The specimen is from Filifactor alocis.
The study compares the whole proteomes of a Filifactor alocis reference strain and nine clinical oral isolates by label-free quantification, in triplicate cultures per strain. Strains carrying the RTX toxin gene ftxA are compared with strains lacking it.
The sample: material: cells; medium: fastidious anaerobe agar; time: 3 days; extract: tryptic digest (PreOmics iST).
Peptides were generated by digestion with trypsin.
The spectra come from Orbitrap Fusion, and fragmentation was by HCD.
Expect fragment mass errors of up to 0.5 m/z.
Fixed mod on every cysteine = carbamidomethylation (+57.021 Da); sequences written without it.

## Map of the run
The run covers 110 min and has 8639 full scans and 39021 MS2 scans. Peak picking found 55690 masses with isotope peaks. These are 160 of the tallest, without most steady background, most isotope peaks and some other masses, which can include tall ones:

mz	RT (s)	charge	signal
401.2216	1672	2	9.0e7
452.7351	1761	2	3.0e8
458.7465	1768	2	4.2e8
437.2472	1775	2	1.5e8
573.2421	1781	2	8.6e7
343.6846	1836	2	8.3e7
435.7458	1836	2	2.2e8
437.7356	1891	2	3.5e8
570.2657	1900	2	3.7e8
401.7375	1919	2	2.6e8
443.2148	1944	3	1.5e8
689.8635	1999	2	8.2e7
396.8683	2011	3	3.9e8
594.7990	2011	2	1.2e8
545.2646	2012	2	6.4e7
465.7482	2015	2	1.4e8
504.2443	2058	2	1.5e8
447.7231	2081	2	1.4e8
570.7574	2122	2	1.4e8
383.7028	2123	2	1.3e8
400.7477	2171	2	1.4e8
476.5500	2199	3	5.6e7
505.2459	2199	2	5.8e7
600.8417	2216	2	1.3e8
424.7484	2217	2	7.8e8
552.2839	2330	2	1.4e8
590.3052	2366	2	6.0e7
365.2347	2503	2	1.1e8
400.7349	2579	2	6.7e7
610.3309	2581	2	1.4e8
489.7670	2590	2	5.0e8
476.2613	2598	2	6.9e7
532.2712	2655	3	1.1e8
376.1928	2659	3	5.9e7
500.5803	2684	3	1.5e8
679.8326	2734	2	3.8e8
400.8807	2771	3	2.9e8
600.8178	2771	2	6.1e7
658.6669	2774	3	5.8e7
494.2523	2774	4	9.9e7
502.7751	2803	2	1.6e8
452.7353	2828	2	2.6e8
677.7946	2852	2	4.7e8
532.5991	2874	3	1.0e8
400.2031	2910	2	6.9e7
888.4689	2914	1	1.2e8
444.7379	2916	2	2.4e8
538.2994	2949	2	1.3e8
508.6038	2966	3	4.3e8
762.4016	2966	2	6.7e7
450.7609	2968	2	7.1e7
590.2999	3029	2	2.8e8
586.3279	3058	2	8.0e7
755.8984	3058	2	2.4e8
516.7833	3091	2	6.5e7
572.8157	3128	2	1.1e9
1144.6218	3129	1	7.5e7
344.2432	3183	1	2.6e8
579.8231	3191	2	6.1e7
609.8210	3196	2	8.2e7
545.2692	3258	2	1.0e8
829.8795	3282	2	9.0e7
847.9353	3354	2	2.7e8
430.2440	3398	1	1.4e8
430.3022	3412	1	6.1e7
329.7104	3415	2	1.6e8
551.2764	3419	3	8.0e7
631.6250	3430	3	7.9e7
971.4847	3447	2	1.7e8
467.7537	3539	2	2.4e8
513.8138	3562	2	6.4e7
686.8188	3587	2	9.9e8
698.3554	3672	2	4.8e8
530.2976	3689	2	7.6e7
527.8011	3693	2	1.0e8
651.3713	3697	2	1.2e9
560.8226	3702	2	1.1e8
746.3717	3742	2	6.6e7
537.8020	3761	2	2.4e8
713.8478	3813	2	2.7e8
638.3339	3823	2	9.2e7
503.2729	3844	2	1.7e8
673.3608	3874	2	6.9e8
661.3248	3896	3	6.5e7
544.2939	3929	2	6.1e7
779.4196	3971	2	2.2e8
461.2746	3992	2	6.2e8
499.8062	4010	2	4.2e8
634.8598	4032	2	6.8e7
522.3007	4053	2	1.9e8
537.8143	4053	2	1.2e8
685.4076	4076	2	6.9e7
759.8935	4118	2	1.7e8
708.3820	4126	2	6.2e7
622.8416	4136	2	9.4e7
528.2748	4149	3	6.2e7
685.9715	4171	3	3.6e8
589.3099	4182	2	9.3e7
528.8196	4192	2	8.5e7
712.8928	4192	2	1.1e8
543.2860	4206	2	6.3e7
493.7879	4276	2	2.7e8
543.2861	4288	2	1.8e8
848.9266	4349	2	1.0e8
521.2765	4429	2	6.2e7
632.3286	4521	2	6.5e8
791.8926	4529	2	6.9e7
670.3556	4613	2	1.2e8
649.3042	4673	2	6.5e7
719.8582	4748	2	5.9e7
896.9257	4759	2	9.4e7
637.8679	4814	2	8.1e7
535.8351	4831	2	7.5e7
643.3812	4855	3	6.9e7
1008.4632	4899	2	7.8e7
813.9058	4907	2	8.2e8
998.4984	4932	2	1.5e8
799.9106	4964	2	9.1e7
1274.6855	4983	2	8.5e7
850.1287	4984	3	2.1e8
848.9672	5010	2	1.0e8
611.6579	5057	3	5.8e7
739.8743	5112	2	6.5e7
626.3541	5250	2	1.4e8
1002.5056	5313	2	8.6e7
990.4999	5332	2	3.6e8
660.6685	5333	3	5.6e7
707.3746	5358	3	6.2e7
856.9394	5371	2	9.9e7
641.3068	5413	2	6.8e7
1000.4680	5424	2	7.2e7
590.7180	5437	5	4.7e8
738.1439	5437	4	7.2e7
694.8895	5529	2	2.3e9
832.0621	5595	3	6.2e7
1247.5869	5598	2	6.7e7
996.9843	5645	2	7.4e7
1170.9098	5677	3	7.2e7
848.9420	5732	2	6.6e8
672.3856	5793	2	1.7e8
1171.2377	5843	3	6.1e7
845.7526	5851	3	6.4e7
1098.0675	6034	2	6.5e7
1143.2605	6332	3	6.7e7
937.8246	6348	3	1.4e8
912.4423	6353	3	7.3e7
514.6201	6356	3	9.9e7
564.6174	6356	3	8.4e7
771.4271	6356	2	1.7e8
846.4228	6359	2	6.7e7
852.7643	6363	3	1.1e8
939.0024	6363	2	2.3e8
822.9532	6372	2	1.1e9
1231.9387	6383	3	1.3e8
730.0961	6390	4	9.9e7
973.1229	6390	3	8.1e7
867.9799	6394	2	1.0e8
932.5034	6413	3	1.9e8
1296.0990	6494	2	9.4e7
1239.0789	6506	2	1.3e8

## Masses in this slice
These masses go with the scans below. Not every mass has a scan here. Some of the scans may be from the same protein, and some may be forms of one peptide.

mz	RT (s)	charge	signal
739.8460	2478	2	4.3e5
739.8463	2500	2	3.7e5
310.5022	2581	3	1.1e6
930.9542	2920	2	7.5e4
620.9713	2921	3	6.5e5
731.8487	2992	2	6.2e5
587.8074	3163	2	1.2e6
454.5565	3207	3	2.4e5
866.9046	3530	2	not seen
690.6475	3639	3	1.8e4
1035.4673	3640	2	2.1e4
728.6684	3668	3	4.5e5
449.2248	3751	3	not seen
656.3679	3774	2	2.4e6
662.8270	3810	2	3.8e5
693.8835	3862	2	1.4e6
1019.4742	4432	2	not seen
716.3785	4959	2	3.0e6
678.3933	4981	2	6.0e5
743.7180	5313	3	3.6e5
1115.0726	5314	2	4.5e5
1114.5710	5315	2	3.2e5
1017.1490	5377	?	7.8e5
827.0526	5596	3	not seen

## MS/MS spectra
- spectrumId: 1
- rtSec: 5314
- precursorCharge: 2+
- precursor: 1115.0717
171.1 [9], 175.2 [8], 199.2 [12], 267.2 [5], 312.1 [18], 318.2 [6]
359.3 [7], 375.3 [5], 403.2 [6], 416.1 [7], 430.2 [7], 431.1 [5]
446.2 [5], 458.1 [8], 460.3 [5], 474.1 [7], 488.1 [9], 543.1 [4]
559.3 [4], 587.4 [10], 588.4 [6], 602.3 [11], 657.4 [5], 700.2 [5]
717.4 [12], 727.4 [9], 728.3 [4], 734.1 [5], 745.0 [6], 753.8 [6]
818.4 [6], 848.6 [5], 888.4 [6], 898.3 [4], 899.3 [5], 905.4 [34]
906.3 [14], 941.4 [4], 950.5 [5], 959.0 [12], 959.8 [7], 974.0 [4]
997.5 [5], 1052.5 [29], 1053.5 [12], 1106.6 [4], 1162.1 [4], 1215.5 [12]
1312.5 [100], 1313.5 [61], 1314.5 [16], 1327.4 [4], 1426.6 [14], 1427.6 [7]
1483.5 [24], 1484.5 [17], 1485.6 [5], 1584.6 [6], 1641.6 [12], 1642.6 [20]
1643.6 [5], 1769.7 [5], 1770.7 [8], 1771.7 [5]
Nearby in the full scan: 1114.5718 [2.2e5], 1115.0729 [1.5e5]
Fragment annotation: 175.2 y1 +R | 359.3 y3 +AL | 430.2 y4 +A | 602.3 y6 +TA | 818.4 y8 +TD | 905.4 y9 +S | 1052.5 y10 +F | 1215.5 y11 +Y | 1312.5 y12 +P | 1426.6 y13 +N | 1483.5 y14 +G | 1584.6 y15 +T | 1641.6 y16 +G | 1769.7 y18 +GA | 959.0 y19++ +F | 199.2 b2 +VV | 312.1 b3 +I | 587.4 b6 +FGA | 700.2 y7-NH3 | 727.4 b8-H2O | 898.3 b10-H2O | 899.3 b10-NH3 | 171.1 a2 | 488.1 a5 | 559.3 a6 | 717.4 y7 or a8 | 728.3 b8-H2O isotope | 906.3 y9 isotope | 1053.5 y10 isotope | 1313.5 y12 isotope | 1427.6 y13 isotope | 1484.5 y14 isotope
First choice: VVIFGAGTGNPYFSTDTAAALR isolated at M+1
Match probability: 0.99
Alternatives: none
Source protein: Uridylate kinase (pyrH, D6GRA2)

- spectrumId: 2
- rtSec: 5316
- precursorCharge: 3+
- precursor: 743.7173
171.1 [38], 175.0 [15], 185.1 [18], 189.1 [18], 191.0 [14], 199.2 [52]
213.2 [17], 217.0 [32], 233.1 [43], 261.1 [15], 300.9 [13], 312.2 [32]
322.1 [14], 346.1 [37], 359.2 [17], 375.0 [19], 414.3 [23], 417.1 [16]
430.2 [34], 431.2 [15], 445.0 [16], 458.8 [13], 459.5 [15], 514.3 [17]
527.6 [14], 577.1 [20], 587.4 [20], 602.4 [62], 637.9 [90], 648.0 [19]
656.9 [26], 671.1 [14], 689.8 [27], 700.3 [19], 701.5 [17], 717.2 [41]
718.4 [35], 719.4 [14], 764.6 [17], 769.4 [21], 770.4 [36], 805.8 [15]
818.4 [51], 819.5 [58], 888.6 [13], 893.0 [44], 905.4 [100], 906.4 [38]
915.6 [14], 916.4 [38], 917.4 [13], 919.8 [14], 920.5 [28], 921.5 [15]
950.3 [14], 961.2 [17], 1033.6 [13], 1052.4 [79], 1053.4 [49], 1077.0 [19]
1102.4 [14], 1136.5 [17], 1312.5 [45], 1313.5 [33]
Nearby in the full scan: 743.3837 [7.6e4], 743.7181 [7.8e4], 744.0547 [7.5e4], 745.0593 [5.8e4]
Fragment annotation: 175.0 y1 +R | 359.2 y3 +AL | 430.2 y4 +A | 602.4 y6 +TA | 717.2 y7 +D | 818.4 y8 +T | 905.4 y9 +S | 1052.4 y10 +F | 1312.5 y12 +PY | 656.9 y12++ | 199.2 b2 +VV | 312.2 b3 +I | 587.4 b6 +FGA | 916.4 b10 | 700.3 y7-NH3 | 171.1 a2 | 906.4 y9 isotope | 917.4 b10 isotope | 1053.4 y10 isotope | 1313.5 y12 isotope
First choice: VVIFGAGTGNPYFSTDTAAALR isolated at M+1
Match probability: 0.98
Alternatives: none
Source protein: Uridylate kinase (pyrH, D6GRA2)

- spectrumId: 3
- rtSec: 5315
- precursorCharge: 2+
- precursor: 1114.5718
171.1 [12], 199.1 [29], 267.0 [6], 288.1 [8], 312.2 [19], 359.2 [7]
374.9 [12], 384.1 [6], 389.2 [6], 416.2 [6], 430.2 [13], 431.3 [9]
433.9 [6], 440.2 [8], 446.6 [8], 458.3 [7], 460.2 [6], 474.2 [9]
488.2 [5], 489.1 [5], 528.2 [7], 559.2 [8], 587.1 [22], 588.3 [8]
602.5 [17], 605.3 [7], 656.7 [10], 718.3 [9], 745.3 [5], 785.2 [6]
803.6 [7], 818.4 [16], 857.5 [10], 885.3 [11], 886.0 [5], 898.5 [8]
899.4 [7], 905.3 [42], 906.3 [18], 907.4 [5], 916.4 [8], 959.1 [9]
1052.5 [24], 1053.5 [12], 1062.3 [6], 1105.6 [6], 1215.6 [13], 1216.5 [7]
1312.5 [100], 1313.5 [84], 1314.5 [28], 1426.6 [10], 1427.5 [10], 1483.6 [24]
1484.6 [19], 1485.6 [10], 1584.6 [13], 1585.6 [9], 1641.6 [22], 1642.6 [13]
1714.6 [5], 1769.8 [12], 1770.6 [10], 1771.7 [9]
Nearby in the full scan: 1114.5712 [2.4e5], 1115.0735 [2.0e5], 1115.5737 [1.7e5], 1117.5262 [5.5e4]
Fragment annotation: 288.1 y2 +LR | 359.2 y3 +A | 430.2 y4 +A | 602.5 y6 +TA | 818.4 y8 +TD | 905.3 y9 +S | 1052.5 y10 +F | 1215.6 y11 +Y | 1312.5 y12 +P | 656.7 y12++ | 1426.6 y13 +N | 1483.6 y14 +G | 1584.6 y15 +T | 1641.6 y16 +G | 1769.8 y18 +GA | 885.3 y18++ | 959.1 y19++ +F | 199.1 b2 +VV | 312.2 b3 +I | 587.1 b6 +FGA | 745.3 b8 +GT | 916.4 b10 +GN | 898.5 b10-H2O | 171.1 a2 | 488.2 a5 | 559.2 a6 | 1105.6 precursor-H2O++ | 588.3 b6 isotope | 906.3 y9 isotope | 1053.5 y10 isotope | 1216.5 y11 isotope | 1313.5 y12 isotope | 1427.5 y13 isotope | 1484.6 y14 isotope | 1585.6 y15 isotope | 1642.6 y16 isotope
First choice: VVIFGAGTGNPYFSTDTAAALR
Match probability: 0.99
Alternatives: none
Source protein: Uridylate kinase (pyrH, D6GRA2)

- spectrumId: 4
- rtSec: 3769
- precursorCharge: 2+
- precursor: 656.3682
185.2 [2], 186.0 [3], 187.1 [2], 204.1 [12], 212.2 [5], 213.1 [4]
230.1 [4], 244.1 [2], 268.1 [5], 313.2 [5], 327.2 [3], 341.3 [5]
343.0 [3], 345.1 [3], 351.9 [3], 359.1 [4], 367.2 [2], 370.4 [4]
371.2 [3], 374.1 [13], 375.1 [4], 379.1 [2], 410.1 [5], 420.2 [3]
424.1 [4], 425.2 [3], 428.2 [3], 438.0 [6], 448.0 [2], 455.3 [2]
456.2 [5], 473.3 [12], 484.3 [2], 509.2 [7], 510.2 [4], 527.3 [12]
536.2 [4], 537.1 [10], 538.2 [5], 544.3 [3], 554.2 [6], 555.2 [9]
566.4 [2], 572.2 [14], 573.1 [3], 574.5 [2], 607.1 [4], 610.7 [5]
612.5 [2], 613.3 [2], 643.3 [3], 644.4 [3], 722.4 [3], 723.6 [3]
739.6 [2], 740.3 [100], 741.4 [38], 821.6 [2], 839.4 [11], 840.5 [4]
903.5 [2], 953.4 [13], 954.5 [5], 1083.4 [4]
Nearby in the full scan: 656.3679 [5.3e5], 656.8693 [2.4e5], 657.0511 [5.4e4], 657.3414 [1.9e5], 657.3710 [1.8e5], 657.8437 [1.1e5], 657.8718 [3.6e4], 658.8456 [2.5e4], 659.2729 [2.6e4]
Fragment annotation: 204.1 y2 +GK | 374.1 y4 +GL | 473.3 y5 +V | 643.3 y7 +GI | 740.3 y8 +P | 953.4 y10 +NV | 230.1 b3 +AGT | 359.1 b4 +E | 572.2 b6 +NV | 722.4 y8-H2O | 456.2 b5-NH3 | 554.2 b6-H2O | 555.2 b6-NH3 | 544.3 a6 | 839.4 b9 or y9 | 375.1 y4 isotope | 573.1 b6 isotope | 741.4 y8 isotope | 954.5 y10 isotope
First choice: AGTENVPGIVGLGK
Match probability: 0.99
Alternatives: none
Source protein: Cysteine desulfurase IscS (iscS, D6GRC9)

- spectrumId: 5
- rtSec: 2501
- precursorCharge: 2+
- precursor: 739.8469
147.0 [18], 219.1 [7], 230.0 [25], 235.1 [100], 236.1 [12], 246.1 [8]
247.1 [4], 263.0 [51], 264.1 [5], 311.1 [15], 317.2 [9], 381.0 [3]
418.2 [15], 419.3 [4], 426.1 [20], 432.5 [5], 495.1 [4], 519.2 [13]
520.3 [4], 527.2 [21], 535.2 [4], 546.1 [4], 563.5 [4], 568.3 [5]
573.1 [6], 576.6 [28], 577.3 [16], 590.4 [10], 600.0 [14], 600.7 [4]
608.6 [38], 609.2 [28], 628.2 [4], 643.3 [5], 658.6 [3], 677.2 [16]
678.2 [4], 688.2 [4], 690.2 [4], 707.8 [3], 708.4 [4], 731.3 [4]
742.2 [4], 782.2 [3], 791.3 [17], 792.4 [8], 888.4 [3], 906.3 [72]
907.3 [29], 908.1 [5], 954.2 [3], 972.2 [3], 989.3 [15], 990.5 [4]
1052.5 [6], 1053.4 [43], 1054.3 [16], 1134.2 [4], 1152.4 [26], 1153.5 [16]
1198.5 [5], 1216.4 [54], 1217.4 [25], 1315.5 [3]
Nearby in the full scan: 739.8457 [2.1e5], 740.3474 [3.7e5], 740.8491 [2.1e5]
Fragment annotation: 147.0 y1 +K | 246.1 y2 +V | 317.2 y3 +A | 418.2 y4 +T | 519.2 y5 +T | 590.4 y6 +A | 677.2 y7 +S | 791.3 y8 +N | 906.3 y9 +D | 1053.4 y10 +M[Oxidation] | 527.2 y10++ | 1216.4 y11 +Y | 608.6 y11++ | 263.0 b2 +YV | 426.1 b3 +Y | 573.1 b4 +M[Oxidation] | 688.2 b5 +D | 888.4 y9-H2O | 1198.5 y11-H2O | 235.1 a2 | 419.3 y4 isotope | 520.3 y5 isotope | 678.2 y7 isotope | 792.4 y8 isotope | 907.3 y9 isotope | 1054.3 y10 isotope | 1217.4 y11 isotope
First choice: YVYM[Oxidation]DNSATTAVK
Match probability: 0.99
Alternatives: none
Source protein: Cysteine desulfurase IscS (iscS, D6GRC9)

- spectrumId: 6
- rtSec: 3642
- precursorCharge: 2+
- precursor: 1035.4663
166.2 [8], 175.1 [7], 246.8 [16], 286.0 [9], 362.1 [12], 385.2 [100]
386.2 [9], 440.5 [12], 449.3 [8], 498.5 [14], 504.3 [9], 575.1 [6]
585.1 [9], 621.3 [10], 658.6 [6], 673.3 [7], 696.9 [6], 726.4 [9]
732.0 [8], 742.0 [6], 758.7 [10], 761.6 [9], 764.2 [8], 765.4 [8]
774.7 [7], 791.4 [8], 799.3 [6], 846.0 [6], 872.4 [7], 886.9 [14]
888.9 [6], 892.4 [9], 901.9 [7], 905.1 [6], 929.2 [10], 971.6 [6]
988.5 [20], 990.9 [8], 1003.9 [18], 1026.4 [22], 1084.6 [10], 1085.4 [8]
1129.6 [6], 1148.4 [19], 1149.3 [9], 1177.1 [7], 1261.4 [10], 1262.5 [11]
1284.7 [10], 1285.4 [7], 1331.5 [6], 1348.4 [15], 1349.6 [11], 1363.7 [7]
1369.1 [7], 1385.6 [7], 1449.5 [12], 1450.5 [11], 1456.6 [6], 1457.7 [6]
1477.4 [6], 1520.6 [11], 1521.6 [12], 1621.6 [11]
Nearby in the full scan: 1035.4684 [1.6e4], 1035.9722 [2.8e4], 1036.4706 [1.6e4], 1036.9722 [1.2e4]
Fragment annotation: 175.1 y1 +R | 385.2 y3 +PI | 498.5 y4 +I | 726.4 y6 +NN | 988.5 y8 +M[Oxidation]D | 1148.4 y9 +C | 1261.4 y10 +L | 1348.4 y11 +S | 1449.5 y12 +T | 1520.6 y13 +A | 1621.6 y14 +T | 246.8 b2 +VM[Oxidation] | 362.1 b3 +D | 449.3 b4 +S | 621.3 b6 +TA | 1331.5 y11-NH3 | 846.0 y15-H2O++ | 791.4 b8-H2O | 1026.4 precursor-H2O++ | 386.2 y3 isotope | 1149.3 y9 isotope | 1349.6 y11 isotope | 1450.5 y12 isotope | 1521.6 y13 isotope
First choice: VM[Oxidation]DSTATSLCM[Oxidation]DNNIPIR
Match probability: 0.99
Alternatives: none
Source protein: Uridylate kinase (pyrH, D6GRA2)

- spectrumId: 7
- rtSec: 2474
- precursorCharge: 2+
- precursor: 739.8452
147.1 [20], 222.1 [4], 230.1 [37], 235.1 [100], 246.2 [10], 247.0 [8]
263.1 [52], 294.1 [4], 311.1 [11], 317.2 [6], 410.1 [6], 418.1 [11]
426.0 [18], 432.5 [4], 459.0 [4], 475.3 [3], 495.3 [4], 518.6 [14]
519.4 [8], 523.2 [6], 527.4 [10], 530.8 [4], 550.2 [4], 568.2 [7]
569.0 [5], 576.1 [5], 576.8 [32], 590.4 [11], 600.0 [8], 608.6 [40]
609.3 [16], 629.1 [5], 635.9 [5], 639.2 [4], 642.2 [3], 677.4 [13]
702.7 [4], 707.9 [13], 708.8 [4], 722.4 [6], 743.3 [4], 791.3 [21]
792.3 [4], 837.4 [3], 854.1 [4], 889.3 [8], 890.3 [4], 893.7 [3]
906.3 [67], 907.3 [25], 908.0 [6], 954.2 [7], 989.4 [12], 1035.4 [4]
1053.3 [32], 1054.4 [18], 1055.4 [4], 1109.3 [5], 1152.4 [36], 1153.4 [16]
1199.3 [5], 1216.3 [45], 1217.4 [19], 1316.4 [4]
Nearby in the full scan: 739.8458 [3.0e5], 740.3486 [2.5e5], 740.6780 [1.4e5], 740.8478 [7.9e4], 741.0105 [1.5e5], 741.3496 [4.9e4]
The same precursor as scan 5 and at about the same time. Shared peaks include scan 5's y6, y7, y8, y9, y10, y10++, y11 and y11++.
Fragment annotation: 147.1 y1 +K | 246.2 y2 +V | 317.2 y3 +A | 418.1 y4 +T | 590.4 y6 +AT | 677.4 y7 +S | 791.3 y8 +N | 906.3 y9 +D | 1053.3 y10 +M[Oxidation] | 527.4 y10++ | 1216.3 y11 +Y | 608.6 y11++ | 263.1 b2 +YV | 426.0 b3 +Y | 1035.4 y10-H2O | 1199.3 y11-NH3 | 235.1 a2 | 889.3 b7 or y9-NH3 | 792.3 y8 isotope | 907.3 y9 isotope | 1054.4 y10 isotope | 1217.4 y11 isotope
First choice: YVYM[Oxidation]DNSATTAVK
Match probability: 0.99
Alternatives: none
Source protein: Cysteine desulfurase IscS (iscS, D6GRC9)

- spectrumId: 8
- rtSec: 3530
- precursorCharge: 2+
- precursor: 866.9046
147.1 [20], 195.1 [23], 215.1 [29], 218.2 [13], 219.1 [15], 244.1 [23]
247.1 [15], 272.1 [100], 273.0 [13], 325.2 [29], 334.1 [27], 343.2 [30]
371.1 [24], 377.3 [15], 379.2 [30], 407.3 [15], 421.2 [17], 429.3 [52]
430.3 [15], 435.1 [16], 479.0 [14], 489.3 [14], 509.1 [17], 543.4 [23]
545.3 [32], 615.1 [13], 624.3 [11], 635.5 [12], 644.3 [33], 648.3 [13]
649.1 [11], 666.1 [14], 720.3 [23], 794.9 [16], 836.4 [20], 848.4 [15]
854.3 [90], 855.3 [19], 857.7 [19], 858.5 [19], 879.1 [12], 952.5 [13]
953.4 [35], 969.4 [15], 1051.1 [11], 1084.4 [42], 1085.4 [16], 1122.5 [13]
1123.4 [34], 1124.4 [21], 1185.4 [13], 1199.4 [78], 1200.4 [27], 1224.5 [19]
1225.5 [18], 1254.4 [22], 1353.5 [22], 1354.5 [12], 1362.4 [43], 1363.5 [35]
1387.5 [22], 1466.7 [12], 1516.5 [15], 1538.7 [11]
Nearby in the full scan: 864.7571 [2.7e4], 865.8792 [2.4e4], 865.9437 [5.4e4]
Fragment annotation: 147.1 y1 +K | 218.2 y2 +A | 429.3 y4 +PN | 543.4 y5 +N | 644.3 y6 +T | 854.3 y8 +PI | 969.4 y9 +D | 1084.4 y10 +D | 1199.4 y11 +D | 1362.4 y12 +Y | 215.1 b2 +VD | 272.1 b3 +G | 371.1 b4 +V | 879.1 b8 | 836.4 y8-H2O | 952.5 y9-NH3 | 244.1 a3 | 343.2 a4 | 857.7 precursor-H2O++ | 430.3 y4 isotope | 855.3 y8 isotope | 1085.4 y10 isotope | 1200.4 y11 isotope | 1363.5 y12 isotope
First choice: VDGVYDDDPITNPNAK
Match probability: 0.99
Alternatives: none
Source protein: Uridylate kinase (pyrH, D6GRA2)

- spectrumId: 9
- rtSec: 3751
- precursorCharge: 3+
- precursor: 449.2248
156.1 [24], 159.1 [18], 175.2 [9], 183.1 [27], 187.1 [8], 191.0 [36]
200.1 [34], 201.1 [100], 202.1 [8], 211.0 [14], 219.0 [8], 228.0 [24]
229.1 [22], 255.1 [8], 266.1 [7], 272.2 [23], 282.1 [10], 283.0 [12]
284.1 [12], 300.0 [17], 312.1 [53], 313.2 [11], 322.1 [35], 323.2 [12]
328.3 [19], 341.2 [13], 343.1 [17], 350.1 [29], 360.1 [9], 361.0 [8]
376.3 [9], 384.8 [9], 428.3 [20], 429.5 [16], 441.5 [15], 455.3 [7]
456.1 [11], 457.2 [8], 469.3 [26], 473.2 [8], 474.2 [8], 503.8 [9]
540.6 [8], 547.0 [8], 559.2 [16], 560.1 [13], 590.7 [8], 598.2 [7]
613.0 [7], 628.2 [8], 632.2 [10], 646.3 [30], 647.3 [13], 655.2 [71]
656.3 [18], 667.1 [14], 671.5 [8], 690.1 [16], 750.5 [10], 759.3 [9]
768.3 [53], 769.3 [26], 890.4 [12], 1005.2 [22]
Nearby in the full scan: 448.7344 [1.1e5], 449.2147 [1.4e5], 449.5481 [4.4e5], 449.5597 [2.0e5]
Fragment annotation: 284.1 y2 +HK | 428.3 y4 +SG | 559.2 y5 +M | 646.3 y6 +S | 759.3 y7 +L | 890.4 y8 +M | 228.0 b2 +LN | 456.1 b4 +ID | 266.1 y2-H2O | 211.0 b2-NH3 | 200.1 a2 | 341.2 y3 or b3 | 1005.2 y9 or b9 | 647.3 y6 isotope
First choice: LNIDMLSMSGHK
Match probability: 0.99
Alternatives: none
Source protein: Cysteine desulfurase IscS (iscS, D6GRC9)

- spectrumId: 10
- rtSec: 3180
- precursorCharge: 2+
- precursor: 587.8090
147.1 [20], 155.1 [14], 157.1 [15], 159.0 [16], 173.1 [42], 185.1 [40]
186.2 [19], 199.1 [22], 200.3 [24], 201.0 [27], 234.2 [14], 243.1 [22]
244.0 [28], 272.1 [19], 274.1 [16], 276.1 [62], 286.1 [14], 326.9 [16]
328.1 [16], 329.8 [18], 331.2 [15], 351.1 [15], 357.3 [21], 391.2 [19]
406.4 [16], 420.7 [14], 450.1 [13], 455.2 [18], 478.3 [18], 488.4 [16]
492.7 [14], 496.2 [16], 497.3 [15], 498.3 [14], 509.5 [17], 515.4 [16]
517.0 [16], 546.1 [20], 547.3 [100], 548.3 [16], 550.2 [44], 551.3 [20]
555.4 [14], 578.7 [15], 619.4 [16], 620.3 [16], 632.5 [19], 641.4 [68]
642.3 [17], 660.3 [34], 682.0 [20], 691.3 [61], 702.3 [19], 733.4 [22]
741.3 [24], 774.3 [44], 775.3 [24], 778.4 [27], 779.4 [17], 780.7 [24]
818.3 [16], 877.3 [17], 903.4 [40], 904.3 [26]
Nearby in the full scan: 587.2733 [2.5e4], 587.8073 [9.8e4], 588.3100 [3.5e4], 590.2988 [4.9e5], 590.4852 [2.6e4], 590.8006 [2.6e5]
Fragment annotation: 276.1 y2 +TR | 391.2 y3 +D | 547.3 y5 +GV | 274.1 y5++ | 660.3 y6 +I | 774.3 y7 +N | 903.4 y8 +E | 159.0 b2 +SA | 272.1 b3 +L | 157.1 y1-H2O | 548.3 y5 isotope | 775.3 y7 isotope | 904.3 y8 isotope
First choice: SALENIGVDTR
Match probability: 0.99
Alternatives: none
Source protein: Uridylate kinase (pyrH, D6GRA2)

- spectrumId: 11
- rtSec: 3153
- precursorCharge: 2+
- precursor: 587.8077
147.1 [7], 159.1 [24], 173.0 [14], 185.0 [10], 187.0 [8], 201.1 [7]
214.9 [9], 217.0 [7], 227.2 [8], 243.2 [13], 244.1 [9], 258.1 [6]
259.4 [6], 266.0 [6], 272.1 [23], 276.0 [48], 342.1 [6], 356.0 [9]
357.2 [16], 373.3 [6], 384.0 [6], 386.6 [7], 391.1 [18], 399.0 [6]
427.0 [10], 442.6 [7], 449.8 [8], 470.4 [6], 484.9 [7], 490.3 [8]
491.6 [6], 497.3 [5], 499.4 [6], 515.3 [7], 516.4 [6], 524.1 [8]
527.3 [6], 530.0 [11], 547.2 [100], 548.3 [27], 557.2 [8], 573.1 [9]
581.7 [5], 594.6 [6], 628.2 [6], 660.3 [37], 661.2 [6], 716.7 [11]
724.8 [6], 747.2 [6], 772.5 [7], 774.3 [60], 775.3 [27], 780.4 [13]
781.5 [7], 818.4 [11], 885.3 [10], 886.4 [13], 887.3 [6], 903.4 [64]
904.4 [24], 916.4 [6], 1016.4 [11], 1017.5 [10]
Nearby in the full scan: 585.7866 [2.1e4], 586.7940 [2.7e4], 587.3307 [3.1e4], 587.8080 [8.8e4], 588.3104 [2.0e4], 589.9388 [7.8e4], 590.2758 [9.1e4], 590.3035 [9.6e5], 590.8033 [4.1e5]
The same precursor as scan 10 and at about the same time. The peaks in common include scan 10's b2, b3, y2, y3, y5, y6, y7 and y8.
Fragment annotation: 276.0 y2 +TR | 391.1 y3 +D | 490.3 y4 +V | 547.2 y5 +G | 660.3 y6 +I | 774.3 y7 +N | 903.4 y8 +E | 1016.4 y9 +L | 159.1 b2 +SA | 272.1 b3 +L | 515.3 b5 +EN | 628.2 b6 +I | 258.1 y2-H2O | 885.3 y8-H2O | 886.4 y8-NH3 | 497.3 b5-H2O | 548.3 y5 isotope | 661.2 y6 isotope | 775.3 y7 isotope | 887.3 y8-NH3 isotope | 904.4 y8 isotope
First choice: SALENIGVDTR
Match probability: 0.99
Alternatives: none
Source protein: Uridylate kinase (pyrH, D6GRA2)

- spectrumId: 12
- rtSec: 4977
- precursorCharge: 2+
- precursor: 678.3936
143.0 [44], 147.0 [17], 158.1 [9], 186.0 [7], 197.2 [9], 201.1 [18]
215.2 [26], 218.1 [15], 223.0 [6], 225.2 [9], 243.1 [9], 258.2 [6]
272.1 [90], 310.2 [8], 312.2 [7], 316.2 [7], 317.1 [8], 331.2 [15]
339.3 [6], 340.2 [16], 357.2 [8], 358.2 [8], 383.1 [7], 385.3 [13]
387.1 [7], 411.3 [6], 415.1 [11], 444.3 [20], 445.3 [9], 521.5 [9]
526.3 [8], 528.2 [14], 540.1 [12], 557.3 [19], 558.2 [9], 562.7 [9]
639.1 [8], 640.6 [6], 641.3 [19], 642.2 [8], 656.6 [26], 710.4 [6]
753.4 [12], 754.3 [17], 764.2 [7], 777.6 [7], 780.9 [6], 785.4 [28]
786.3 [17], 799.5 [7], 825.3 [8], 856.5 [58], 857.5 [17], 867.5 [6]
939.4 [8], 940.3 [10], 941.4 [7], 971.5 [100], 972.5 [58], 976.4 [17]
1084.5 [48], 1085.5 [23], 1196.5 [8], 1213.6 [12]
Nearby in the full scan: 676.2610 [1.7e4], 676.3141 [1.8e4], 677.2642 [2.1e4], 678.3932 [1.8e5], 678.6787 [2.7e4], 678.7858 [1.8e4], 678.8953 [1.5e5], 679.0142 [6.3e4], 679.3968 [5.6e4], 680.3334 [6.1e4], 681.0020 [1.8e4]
Fragment annotation: 147.0 y1 +K | 218.1 y2 +A | 331.2 y3 +L | 444.3 y4 +L | 557.3 y5 +I | 656.6 y6 +V | 785.4 y7 +E | 856.5 y8 +A | 971.5 y9 +D | 1084.5 y10 +I | 1213.6 y11 +E | 143.0 b2 +AA | 272.1 b3 +E | 385.3 b4 +I | 799.5 b8 | 201.1 y2-NH3 | 1196.5 y11-NH3 | 357.2 a4 | 558.2 y5 isotope | 786.3 y7 isotope | 857.5 y8 isotope | 972.5 y9 isotope | 1085.5 y10 isotope
First choice: AAEIDAEVILLAK
Match probability: 0.99
Alternatives: none
Source protein: Uridylate kinase (pyrH, D6GRA2)

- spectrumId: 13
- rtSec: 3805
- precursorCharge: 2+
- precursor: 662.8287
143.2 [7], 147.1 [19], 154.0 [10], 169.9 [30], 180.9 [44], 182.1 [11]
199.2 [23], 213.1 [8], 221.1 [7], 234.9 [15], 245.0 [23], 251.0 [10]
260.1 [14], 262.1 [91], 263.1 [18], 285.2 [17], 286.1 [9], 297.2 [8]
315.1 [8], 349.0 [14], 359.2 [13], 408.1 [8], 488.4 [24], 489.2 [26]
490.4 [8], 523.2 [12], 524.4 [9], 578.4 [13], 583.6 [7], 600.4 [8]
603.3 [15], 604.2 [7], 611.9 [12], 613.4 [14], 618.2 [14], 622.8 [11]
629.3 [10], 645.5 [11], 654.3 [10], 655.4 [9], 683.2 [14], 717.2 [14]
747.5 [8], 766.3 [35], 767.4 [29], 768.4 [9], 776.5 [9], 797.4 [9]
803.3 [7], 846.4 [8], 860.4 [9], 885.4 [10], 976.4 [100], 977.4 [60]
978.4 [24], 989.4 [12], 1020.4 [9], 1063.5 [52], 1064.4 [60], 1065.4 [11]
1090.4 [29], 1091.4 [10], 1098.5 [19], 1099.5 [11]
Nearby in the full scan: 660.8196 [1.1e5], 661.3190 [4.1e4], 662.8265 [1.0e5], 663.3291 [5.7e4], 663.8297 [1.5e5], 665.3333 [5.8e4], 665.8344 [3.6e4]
Fragment annotation: 147.1 y1 +K | 260.1 y2 +L | 359.2 y3 +V | 603.3 y5 +DE | 766.3 y6 +Y | 976.4 y8 +PL | 1063.5 y9 +S | 262.1 b2 +NM[Oxidation] | 349.0 b3 +S | 245.0 b2-NH3 | 604.2 y5 isotope | 977.4 y8 isotope
First choice: NM[Oxidation]SPLYDEVLK
Match probability: 0.99
Alternatives: none
Source protein: Cysteine desulfurase IscS (iscS, D6GRC9)

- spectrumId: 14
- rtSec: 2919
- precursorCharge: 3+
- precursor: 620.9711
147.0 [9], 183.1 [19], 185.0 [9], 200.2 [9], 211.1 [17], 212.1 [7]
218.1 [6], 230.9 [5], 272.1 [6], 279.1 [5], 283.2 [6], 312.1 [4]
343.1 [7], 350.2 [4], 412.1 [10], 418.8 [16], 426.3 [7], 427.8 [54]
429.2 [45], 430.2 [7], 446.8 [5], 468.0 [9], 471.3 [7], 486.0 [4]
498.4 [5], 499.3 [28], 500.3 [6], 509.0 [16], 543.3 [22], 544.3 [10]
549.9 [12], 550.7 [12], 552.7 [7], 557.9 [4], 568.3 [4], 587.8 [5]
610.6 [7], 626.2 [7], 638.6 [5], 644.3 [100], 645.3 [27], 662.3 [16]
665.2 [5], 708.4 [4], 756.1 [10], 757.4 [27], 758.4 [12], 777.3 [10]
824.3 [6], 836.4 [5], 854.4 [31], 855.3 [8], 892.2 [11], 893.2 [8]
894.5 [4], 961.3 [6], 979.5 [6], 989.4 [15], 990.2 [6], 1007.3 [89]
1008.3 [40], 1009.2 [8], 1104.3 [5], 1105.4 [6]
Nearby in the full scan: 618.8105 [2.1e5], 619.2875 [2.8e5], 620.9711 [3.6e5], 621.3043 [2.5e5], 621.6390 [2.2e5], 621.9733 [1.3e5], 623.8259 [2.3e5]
Against scan 8, this peptide measures about 128.10 Da heavier. Recurring here: that scan's y1, y2, y4, y5, y6 and y8. Shifted by that mass: that scan's b2 to 343.1 (b3 here), b4 to 499.3 (b5 here), b8 to 1007.3 (b9 here).
Fragment annotation: 147.0 y1 +K | 218.1 y2 +A | 429.2 y4 +PN | 543.3 y5 +N | 272.1 y5++ | 644.3 y6 +T | 757.4 y7 +I | 854.4 y8 +P | 427.8 y8++ | 343.1 b3 +KVD | 499.3 b5 +GV | 662.3 b6 +Y | 777.3 b7 +D | 446.8 b8++ +D | 1007.3 b9 +D | 552.7 b10++ +P | 626.2 y6-H2O | 836.4 y8-H2O | 418.8 y8-H2O++ | 211.1 b2-NH3 | 989.4 b9-H2O | 200.2 a2 | 471.3 a5 | 430.2 y4 isotope | 500.3 b5 isotope | 544.3 y5 isotope | 758.4 y7 isotope | 855.3 y8 isotope | 990.2 b9-H2O isotope | 1008.3 b9 isotope
First choice: KVDGVYDDDPITNPNAK
Match probability: 0.99
Alternatives: none
Source protein: Uridylate kinase (pyrH, D6GRA2)

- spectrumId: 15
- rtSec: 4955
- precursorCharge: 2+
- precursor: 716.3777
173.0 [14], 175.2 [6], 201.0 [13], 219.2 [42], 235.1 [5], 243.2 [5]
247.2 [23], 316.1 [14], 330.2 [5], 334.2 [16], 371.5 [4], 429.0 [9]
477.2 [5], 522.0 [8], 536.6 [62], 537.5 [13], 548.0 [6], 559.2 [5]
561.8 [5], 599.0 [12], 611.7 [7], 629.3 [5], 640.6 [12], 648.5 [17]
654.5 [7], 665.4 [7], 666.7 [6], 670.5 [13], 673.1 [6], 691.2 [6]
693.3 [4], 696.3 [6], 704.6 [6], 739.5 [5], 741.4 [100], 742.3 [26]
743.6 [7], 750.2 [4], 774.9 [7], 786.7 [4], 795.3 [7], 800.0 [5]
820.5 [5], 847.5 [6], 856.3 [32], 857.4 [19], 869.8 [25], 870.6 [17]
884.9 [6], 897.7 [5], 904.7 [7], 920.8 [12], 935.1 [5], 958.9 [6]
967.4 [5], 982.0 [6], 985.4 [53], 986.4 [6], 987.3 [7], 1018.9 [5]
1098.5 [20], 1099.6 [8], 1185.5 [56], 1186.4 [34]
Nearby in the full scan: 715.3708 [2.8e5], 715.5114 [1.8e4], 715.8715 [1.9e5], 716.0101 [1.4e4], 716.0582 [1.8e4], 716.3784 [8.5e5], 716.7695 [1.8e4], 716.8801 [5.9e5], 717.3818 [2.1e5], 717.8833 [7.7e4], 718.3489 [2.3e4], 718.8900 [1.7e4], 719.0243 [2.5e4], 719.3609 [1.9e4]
Fragment annotation: 175.2 y1 +R | 741.4 y6 | 856.3 y7 +D | 985.4 y8 +E | 1098.5 y9 +L | 1185.5 y10 +S | 247.2 b2 +VF | 334.2 b3 +S | 691.2 b6 +LED | 967.4 y8-H2O | 316.1 b3-H2O | 559.2 b5-NH3 | 219.2 a2 | 429.0 y7++ or b4-H2O | 742.3 y6 isotope | 857.4 y7 isotope | 986.4 y8 isotope | 1099.6 y9 isotope | 1186.4 y10 isotope
First choice: VFSLEDPENIIR
Match probability: 0.99
Alternatives: none
Source protein: Uridylate kinase (pyrH, D6GRA2)

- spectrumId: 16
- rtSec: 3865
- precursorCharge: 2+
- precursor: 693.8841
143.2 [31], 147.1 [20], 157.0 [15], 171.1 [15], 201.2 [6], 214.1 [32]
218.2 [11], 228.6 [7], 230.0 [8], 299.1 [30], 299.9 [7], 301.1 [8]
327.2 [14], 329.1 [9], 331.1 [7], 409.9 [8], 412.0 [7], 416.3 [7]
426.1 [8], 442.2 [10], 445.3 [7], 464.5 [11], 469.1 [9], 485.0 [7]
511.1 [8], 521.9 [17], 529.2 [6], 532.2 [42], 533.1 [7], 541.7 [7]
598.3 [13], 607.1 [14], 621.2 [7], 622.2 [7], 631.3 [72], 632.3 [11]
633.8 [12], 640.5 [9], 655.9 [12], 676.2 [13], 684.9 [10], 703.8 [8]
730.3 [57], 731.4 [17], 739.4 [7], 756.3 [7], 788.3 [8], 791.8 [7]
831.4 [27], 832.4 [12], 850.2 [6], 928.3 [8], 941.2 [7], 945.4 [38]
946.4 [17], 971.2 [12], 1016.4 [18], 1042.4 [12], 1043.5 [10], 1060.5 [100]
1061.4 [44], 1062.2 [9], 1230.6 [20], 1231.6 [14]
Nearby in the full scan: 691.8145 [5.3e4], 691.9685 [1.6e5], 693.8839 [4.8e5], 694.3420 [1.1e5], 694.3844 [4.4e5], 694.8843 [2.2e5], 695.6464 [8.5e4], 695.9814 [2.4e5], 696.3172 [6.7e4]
Fragment annotation: 147.1 y1 +K | 218.2 y2 +A | 331.1 y3 +I | 445.3 y4 +N | 532.2 y5 +S | 631.3 y6 +V | 730.3 y7 +V | 831.4 y8 +T | 416.3 y8++ | 945.4 y9 +N | 1060.5 y10 +D | 1230.6 y12 +GI | 157.0 b2 +GV | 214.1 b3 +G | 327.2 b4 +I | 442.2 b5 +D | 756.3 b8 +NTV | 201.2 y2-NH3 | 521.9 y10-H2O++ | 739.4 b8-NH3 | 299.1 a4 | 684.9 precursor-H2O++ | 533.1 y5 isotope | 632.3 y6 isotope | 731.4 y7 isotope | 832.4 y8 isotope | 946.4 y9 isotope | 1061.4 y10 isotope | 1231.6 y12 isotope
First choice: GVGIDNTVVSNIAK
Match probability: 0.99
Alternatives: none
Source protein: Uridylate kinase (pyrH, D6GRA2)

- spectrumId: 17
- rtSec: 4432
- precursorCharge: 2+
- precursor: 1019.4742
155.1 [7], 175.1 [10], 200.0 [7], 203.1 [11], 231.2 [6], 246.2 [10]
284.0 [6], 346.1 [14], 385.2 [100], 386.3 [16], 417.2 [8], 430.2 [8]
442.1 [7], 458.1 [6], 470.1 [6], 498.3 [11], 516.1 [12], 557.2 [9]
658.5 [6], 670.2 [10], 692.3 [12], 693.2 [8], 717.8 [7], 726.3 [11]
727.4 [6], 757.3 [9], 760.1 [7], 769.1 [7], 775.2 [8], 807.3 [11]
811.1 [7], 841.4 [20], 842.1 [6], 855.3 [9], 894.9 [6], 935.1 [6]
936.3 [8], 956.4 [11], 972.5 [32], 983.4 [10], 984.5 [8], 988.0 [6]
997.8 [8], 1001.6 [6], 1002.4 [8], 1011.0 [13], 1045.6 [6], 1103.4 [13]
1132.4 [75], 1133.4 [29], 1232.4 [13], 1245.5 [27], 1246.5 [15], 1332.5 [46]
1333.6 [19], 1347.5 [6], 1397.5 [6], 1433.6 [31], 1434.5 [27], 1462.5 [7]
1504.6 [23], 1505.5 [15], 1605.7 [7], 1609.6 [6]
Compared with scan 6, the neutral mass is about 31.98 Da lighter. The peaks in common include scan 6's y1, y3, y4 and y6.
Fragment annotation: 175.1 y1 +R | 385.2 y3 +PI | 498.3 y4 +I | 726.3 y6 +NN | 841.4 y7 +D | 972.5 y8 +M | 1132.4 y9 +C | 1245.5 y10 +L | 1332.5 y11 +S | 1433.6 y12 +T | 1504.6 y13 +A | 1605.7 y14 +T | 231.2 b2 +VM | 346.1 b3 +D | 516.1 b5-H2O | 775.2 b8-H2O | 203.1 a2 | 386.3 y3 isotope | 727.4 y6 isotope | 1133.4 y9 isotope | 1246.5 y10 isotope | 1333.6 y11 isotope | 1434.5 y12 isotope | 1505.5 y13 isotope
First choice: VMDSTATSLCMDNNIPIR
Match probability: 0.99
Alternatives: none
Source protein: Uridylate kinase (pyrH, D6GRA2)

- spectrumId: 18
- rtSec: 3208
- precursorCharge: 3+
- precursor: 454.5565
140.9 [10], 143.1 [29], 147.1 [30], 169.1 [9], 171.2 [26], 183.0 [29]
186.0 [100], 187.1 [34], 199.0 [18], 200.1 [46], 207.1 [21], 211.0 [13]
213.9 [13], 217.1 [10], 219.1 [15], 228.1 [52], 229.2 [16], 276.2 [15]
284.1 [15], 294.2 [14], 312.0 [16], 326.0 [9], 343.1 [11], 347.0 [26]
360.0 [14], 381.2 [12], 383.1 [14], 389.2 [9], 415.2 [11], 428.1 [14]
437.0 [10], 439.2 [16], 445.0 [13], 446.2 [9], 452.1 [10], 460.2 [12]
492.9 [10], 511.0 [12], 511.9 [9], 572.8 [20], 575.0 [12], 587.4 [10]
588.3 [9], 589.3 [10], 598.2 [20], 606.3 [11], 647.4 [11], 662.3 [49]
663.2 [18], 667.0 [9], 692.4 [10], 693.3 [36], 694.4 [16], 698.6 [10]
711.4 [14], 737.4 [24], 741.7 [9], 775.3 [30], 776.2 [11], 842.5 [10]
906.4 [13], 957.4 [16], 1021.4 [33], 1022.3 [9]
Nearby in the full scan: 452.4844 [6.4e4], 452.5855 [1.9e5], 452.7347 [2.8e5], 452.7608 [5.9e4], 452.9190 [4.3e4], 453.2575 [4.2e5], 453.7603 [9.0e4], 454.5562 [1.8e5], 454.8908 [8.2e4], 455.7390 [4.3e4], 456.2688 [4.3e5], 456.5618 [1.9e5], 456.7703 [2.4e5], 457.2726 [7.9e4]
Relative to scan 9, this peptide measures about 16.00 Da heavier. Shared peaks include scan 9's b2, y2 and y4. Shifted by that mass: scan 9's y6 to 662.3, y7 to 775.3, y8 to 906.4.
Fragment annotation: 147.1 y1 +K | 284.1 y2 +H | 428.1 y4 +SG | 662.3 y6 +SM[Oxidation] | 775.3 y7 +L | 906.4 y8 +M | 228.1 b2 +LN | 587.4 b5 +IDM | 211.0 b2-NH3 | 439.2 b4-NH3 | 200.1 a2 | 171.2 y3++ or b3++ | 1021.4 y9 or b9 | 663.2 y6 isotope | 776.2 y7 isotope
First choice: LNIDMLSM[Oxidation]SGHK
Match probability: 0.99
Alternatives: none
Source protein: Cysteine desulfurase IscS (iscS, D6GRC9)

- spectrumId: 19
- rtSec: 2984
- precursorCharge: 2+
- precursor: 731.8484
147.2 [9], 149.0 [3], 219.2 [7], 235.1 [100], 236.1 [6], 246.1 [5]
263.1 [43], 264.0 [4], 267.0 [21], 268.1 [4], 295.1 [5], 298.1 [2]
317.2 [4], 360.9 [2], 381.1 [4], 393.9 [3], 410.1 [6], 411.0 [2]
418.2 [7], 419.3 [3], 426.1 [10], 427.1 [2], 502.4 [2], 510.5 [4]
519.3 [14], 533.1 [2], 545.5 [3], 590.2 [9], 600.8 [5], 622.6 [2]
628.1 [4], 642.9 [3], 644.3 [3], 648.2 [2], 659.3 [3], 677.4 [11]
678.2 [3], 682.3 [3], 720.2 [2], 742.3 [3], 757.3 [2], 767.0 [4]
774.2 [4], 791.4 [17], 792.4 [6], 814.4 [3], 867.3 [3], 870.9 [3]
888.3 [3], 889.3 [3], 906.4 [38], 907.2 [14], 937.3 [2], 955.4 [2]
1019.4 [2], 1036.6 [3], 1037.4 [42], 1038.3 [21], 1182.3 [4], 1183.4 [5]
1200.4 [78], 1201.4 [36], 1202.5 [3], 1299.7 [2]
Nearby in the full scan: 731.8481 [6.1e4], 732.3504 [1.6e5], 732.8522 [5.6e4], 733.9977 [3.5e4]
Against scan 7, the neutral mass is about 15.99 Da lighter. The peaks in common include that scan's y1, y2, y3, y4, y6, y7, y8 and y9. Moved by the same mass, divided by the ion's charge: that scan's y10 to 1037.4, y11 to 1200.4, y11++ to 600.8.
Fragment annotation: 147.2 y1 +K | 246.1 y2 +V | 317.2 y3 +A | 418.2 y4 +T | 590.2 y6 +AT | 677.4 y7 +S | 791.4 y8 +N | 906.4 y9 +D | 1037.4 y10 +M | 1200.4 y11 +Y | 600.8 y11++ | 1299.7 y12 +V | 263.1 b2 +YV | 426.1 b3 +Y | 659.3 y7-H2O | 889.3 y9-NH3 | 1019.4 y10-H2O | 235.1 a2 | 644.3 a5 | 519.3 y5 or y10++ | 419.3 y4 isotope | 427.1 b3 isotope | 678.2 y7 isotope | 792.4 y8 isotope | 907.2 y9 isotope | 1038.3 y10 isotope | 1201.4 y11 isotope
First choice: YVYMDNSATTAVK
Match probability: 0.99
Alternatives: none
Source protein: Cysteine desulfurase IscS (iscS, D6GRC9)

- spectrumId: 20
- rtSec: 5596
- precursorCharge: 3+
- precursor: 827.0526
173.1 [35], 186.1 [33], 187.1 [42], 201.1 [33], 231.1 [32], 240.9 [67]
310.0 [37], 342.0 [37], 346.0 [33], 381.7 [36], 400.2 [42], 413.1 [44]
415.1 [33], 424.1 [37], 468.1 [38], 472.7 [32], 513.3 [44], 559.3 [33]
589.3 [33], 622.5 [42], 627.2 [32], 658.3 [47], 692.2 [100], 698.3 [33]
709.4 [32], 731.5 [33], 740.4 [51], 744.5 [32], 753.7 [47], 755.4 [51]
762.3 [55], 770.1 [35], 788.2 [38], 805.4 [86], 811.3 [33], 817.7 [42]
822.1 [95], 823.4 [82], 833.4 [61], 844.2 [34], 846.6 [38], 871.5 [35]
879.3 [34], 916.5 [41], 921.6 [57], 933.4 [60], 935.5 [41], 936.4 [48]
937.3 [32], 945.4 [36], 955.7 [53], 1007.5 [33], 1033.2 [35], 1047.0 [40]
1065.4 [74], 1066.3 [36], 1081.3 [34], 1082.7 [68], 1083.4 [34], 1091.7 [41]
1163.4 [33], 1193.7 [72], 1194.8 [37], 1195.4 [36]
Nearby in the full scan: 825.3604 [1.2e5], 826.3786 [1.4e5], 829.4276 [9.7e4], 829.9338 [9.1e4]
Fragment annotation: -
First choice: no confident match

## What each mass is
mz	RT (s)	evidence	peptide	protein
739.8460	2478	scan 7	YVYM[Oxidation]DNSATTAVK	iscS
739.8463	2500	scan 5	YVYM[Oxidation]DNSATTAVK	iscS
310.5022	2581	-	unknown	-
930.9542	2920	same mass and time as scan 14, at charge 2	KVDGVYDDDPITNPNAK	pyrH
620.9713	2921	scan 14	KVDGVYDDDPITNPNAK	pyrH
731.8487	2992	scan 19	YVYMDNSATTAVK	iscS
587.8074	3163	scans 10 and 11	SALENIGVDTR	pyrH
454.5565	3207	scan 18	LNIDMLSM[Oxidation]SGHK	iscS
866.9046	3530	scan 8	VDGVYDDDPITNPNAK	pyrH
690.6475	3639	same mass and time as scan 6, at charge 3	VM[Oxidation]DSTATSLCM[Oxidation]DNNIPIR	pyrH
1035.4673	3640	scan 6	VM[Oxidation]DSTATSLCM[Oxidation]DNNIPIR	pyrH
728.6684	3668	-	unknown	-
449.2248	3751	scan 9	LNIDMLSMSGHK	iscS
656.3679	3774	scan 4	AGTENVPGIVGLGK	iscS
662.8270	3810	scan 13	NM[Oxidation]SPLYDEVLK	iscS
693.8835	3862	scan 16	GVGIDNTVVSNIAK	pyrH
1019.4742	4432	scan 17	VMDSTATSLCMDNNIPIR	pyrH
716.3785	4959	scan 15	VFSLEDPENIIR	pyrH
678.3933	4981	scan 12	AAEIDAEVILLAK	pyrH
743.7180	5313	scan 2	VVIFGAGTGNPYFSTDTAAALR isolated at M+1	pyrH
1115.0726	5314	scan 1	VVIFGAGTGNPYFSTDTAAALR isolated at M+1	pyrH
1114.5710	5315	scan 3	VVIFGAGTGNPYFSTDTAAALR	pyrH
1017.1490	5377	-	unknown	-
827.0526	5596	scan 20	unknown	-

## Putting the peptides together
- Scans 1, 2, 3, 6, 8, 10, 11, 12, 14, 15, 16 and 17: 8 peptides of Uridylate kinase (pyrH, D6GRA2). These scans cover residues 23-36, 88-98, 126-177 and 194-223 of its 237 residues.
- Scans 4, 5, 7, 9, 13, 18 and 19: 4 peptides of Cysteine desulfurase IscS (iscS, D6GRC9). These scans cover residues 5-17, 193-204, 237-250 and 381-391 of its 395 residues.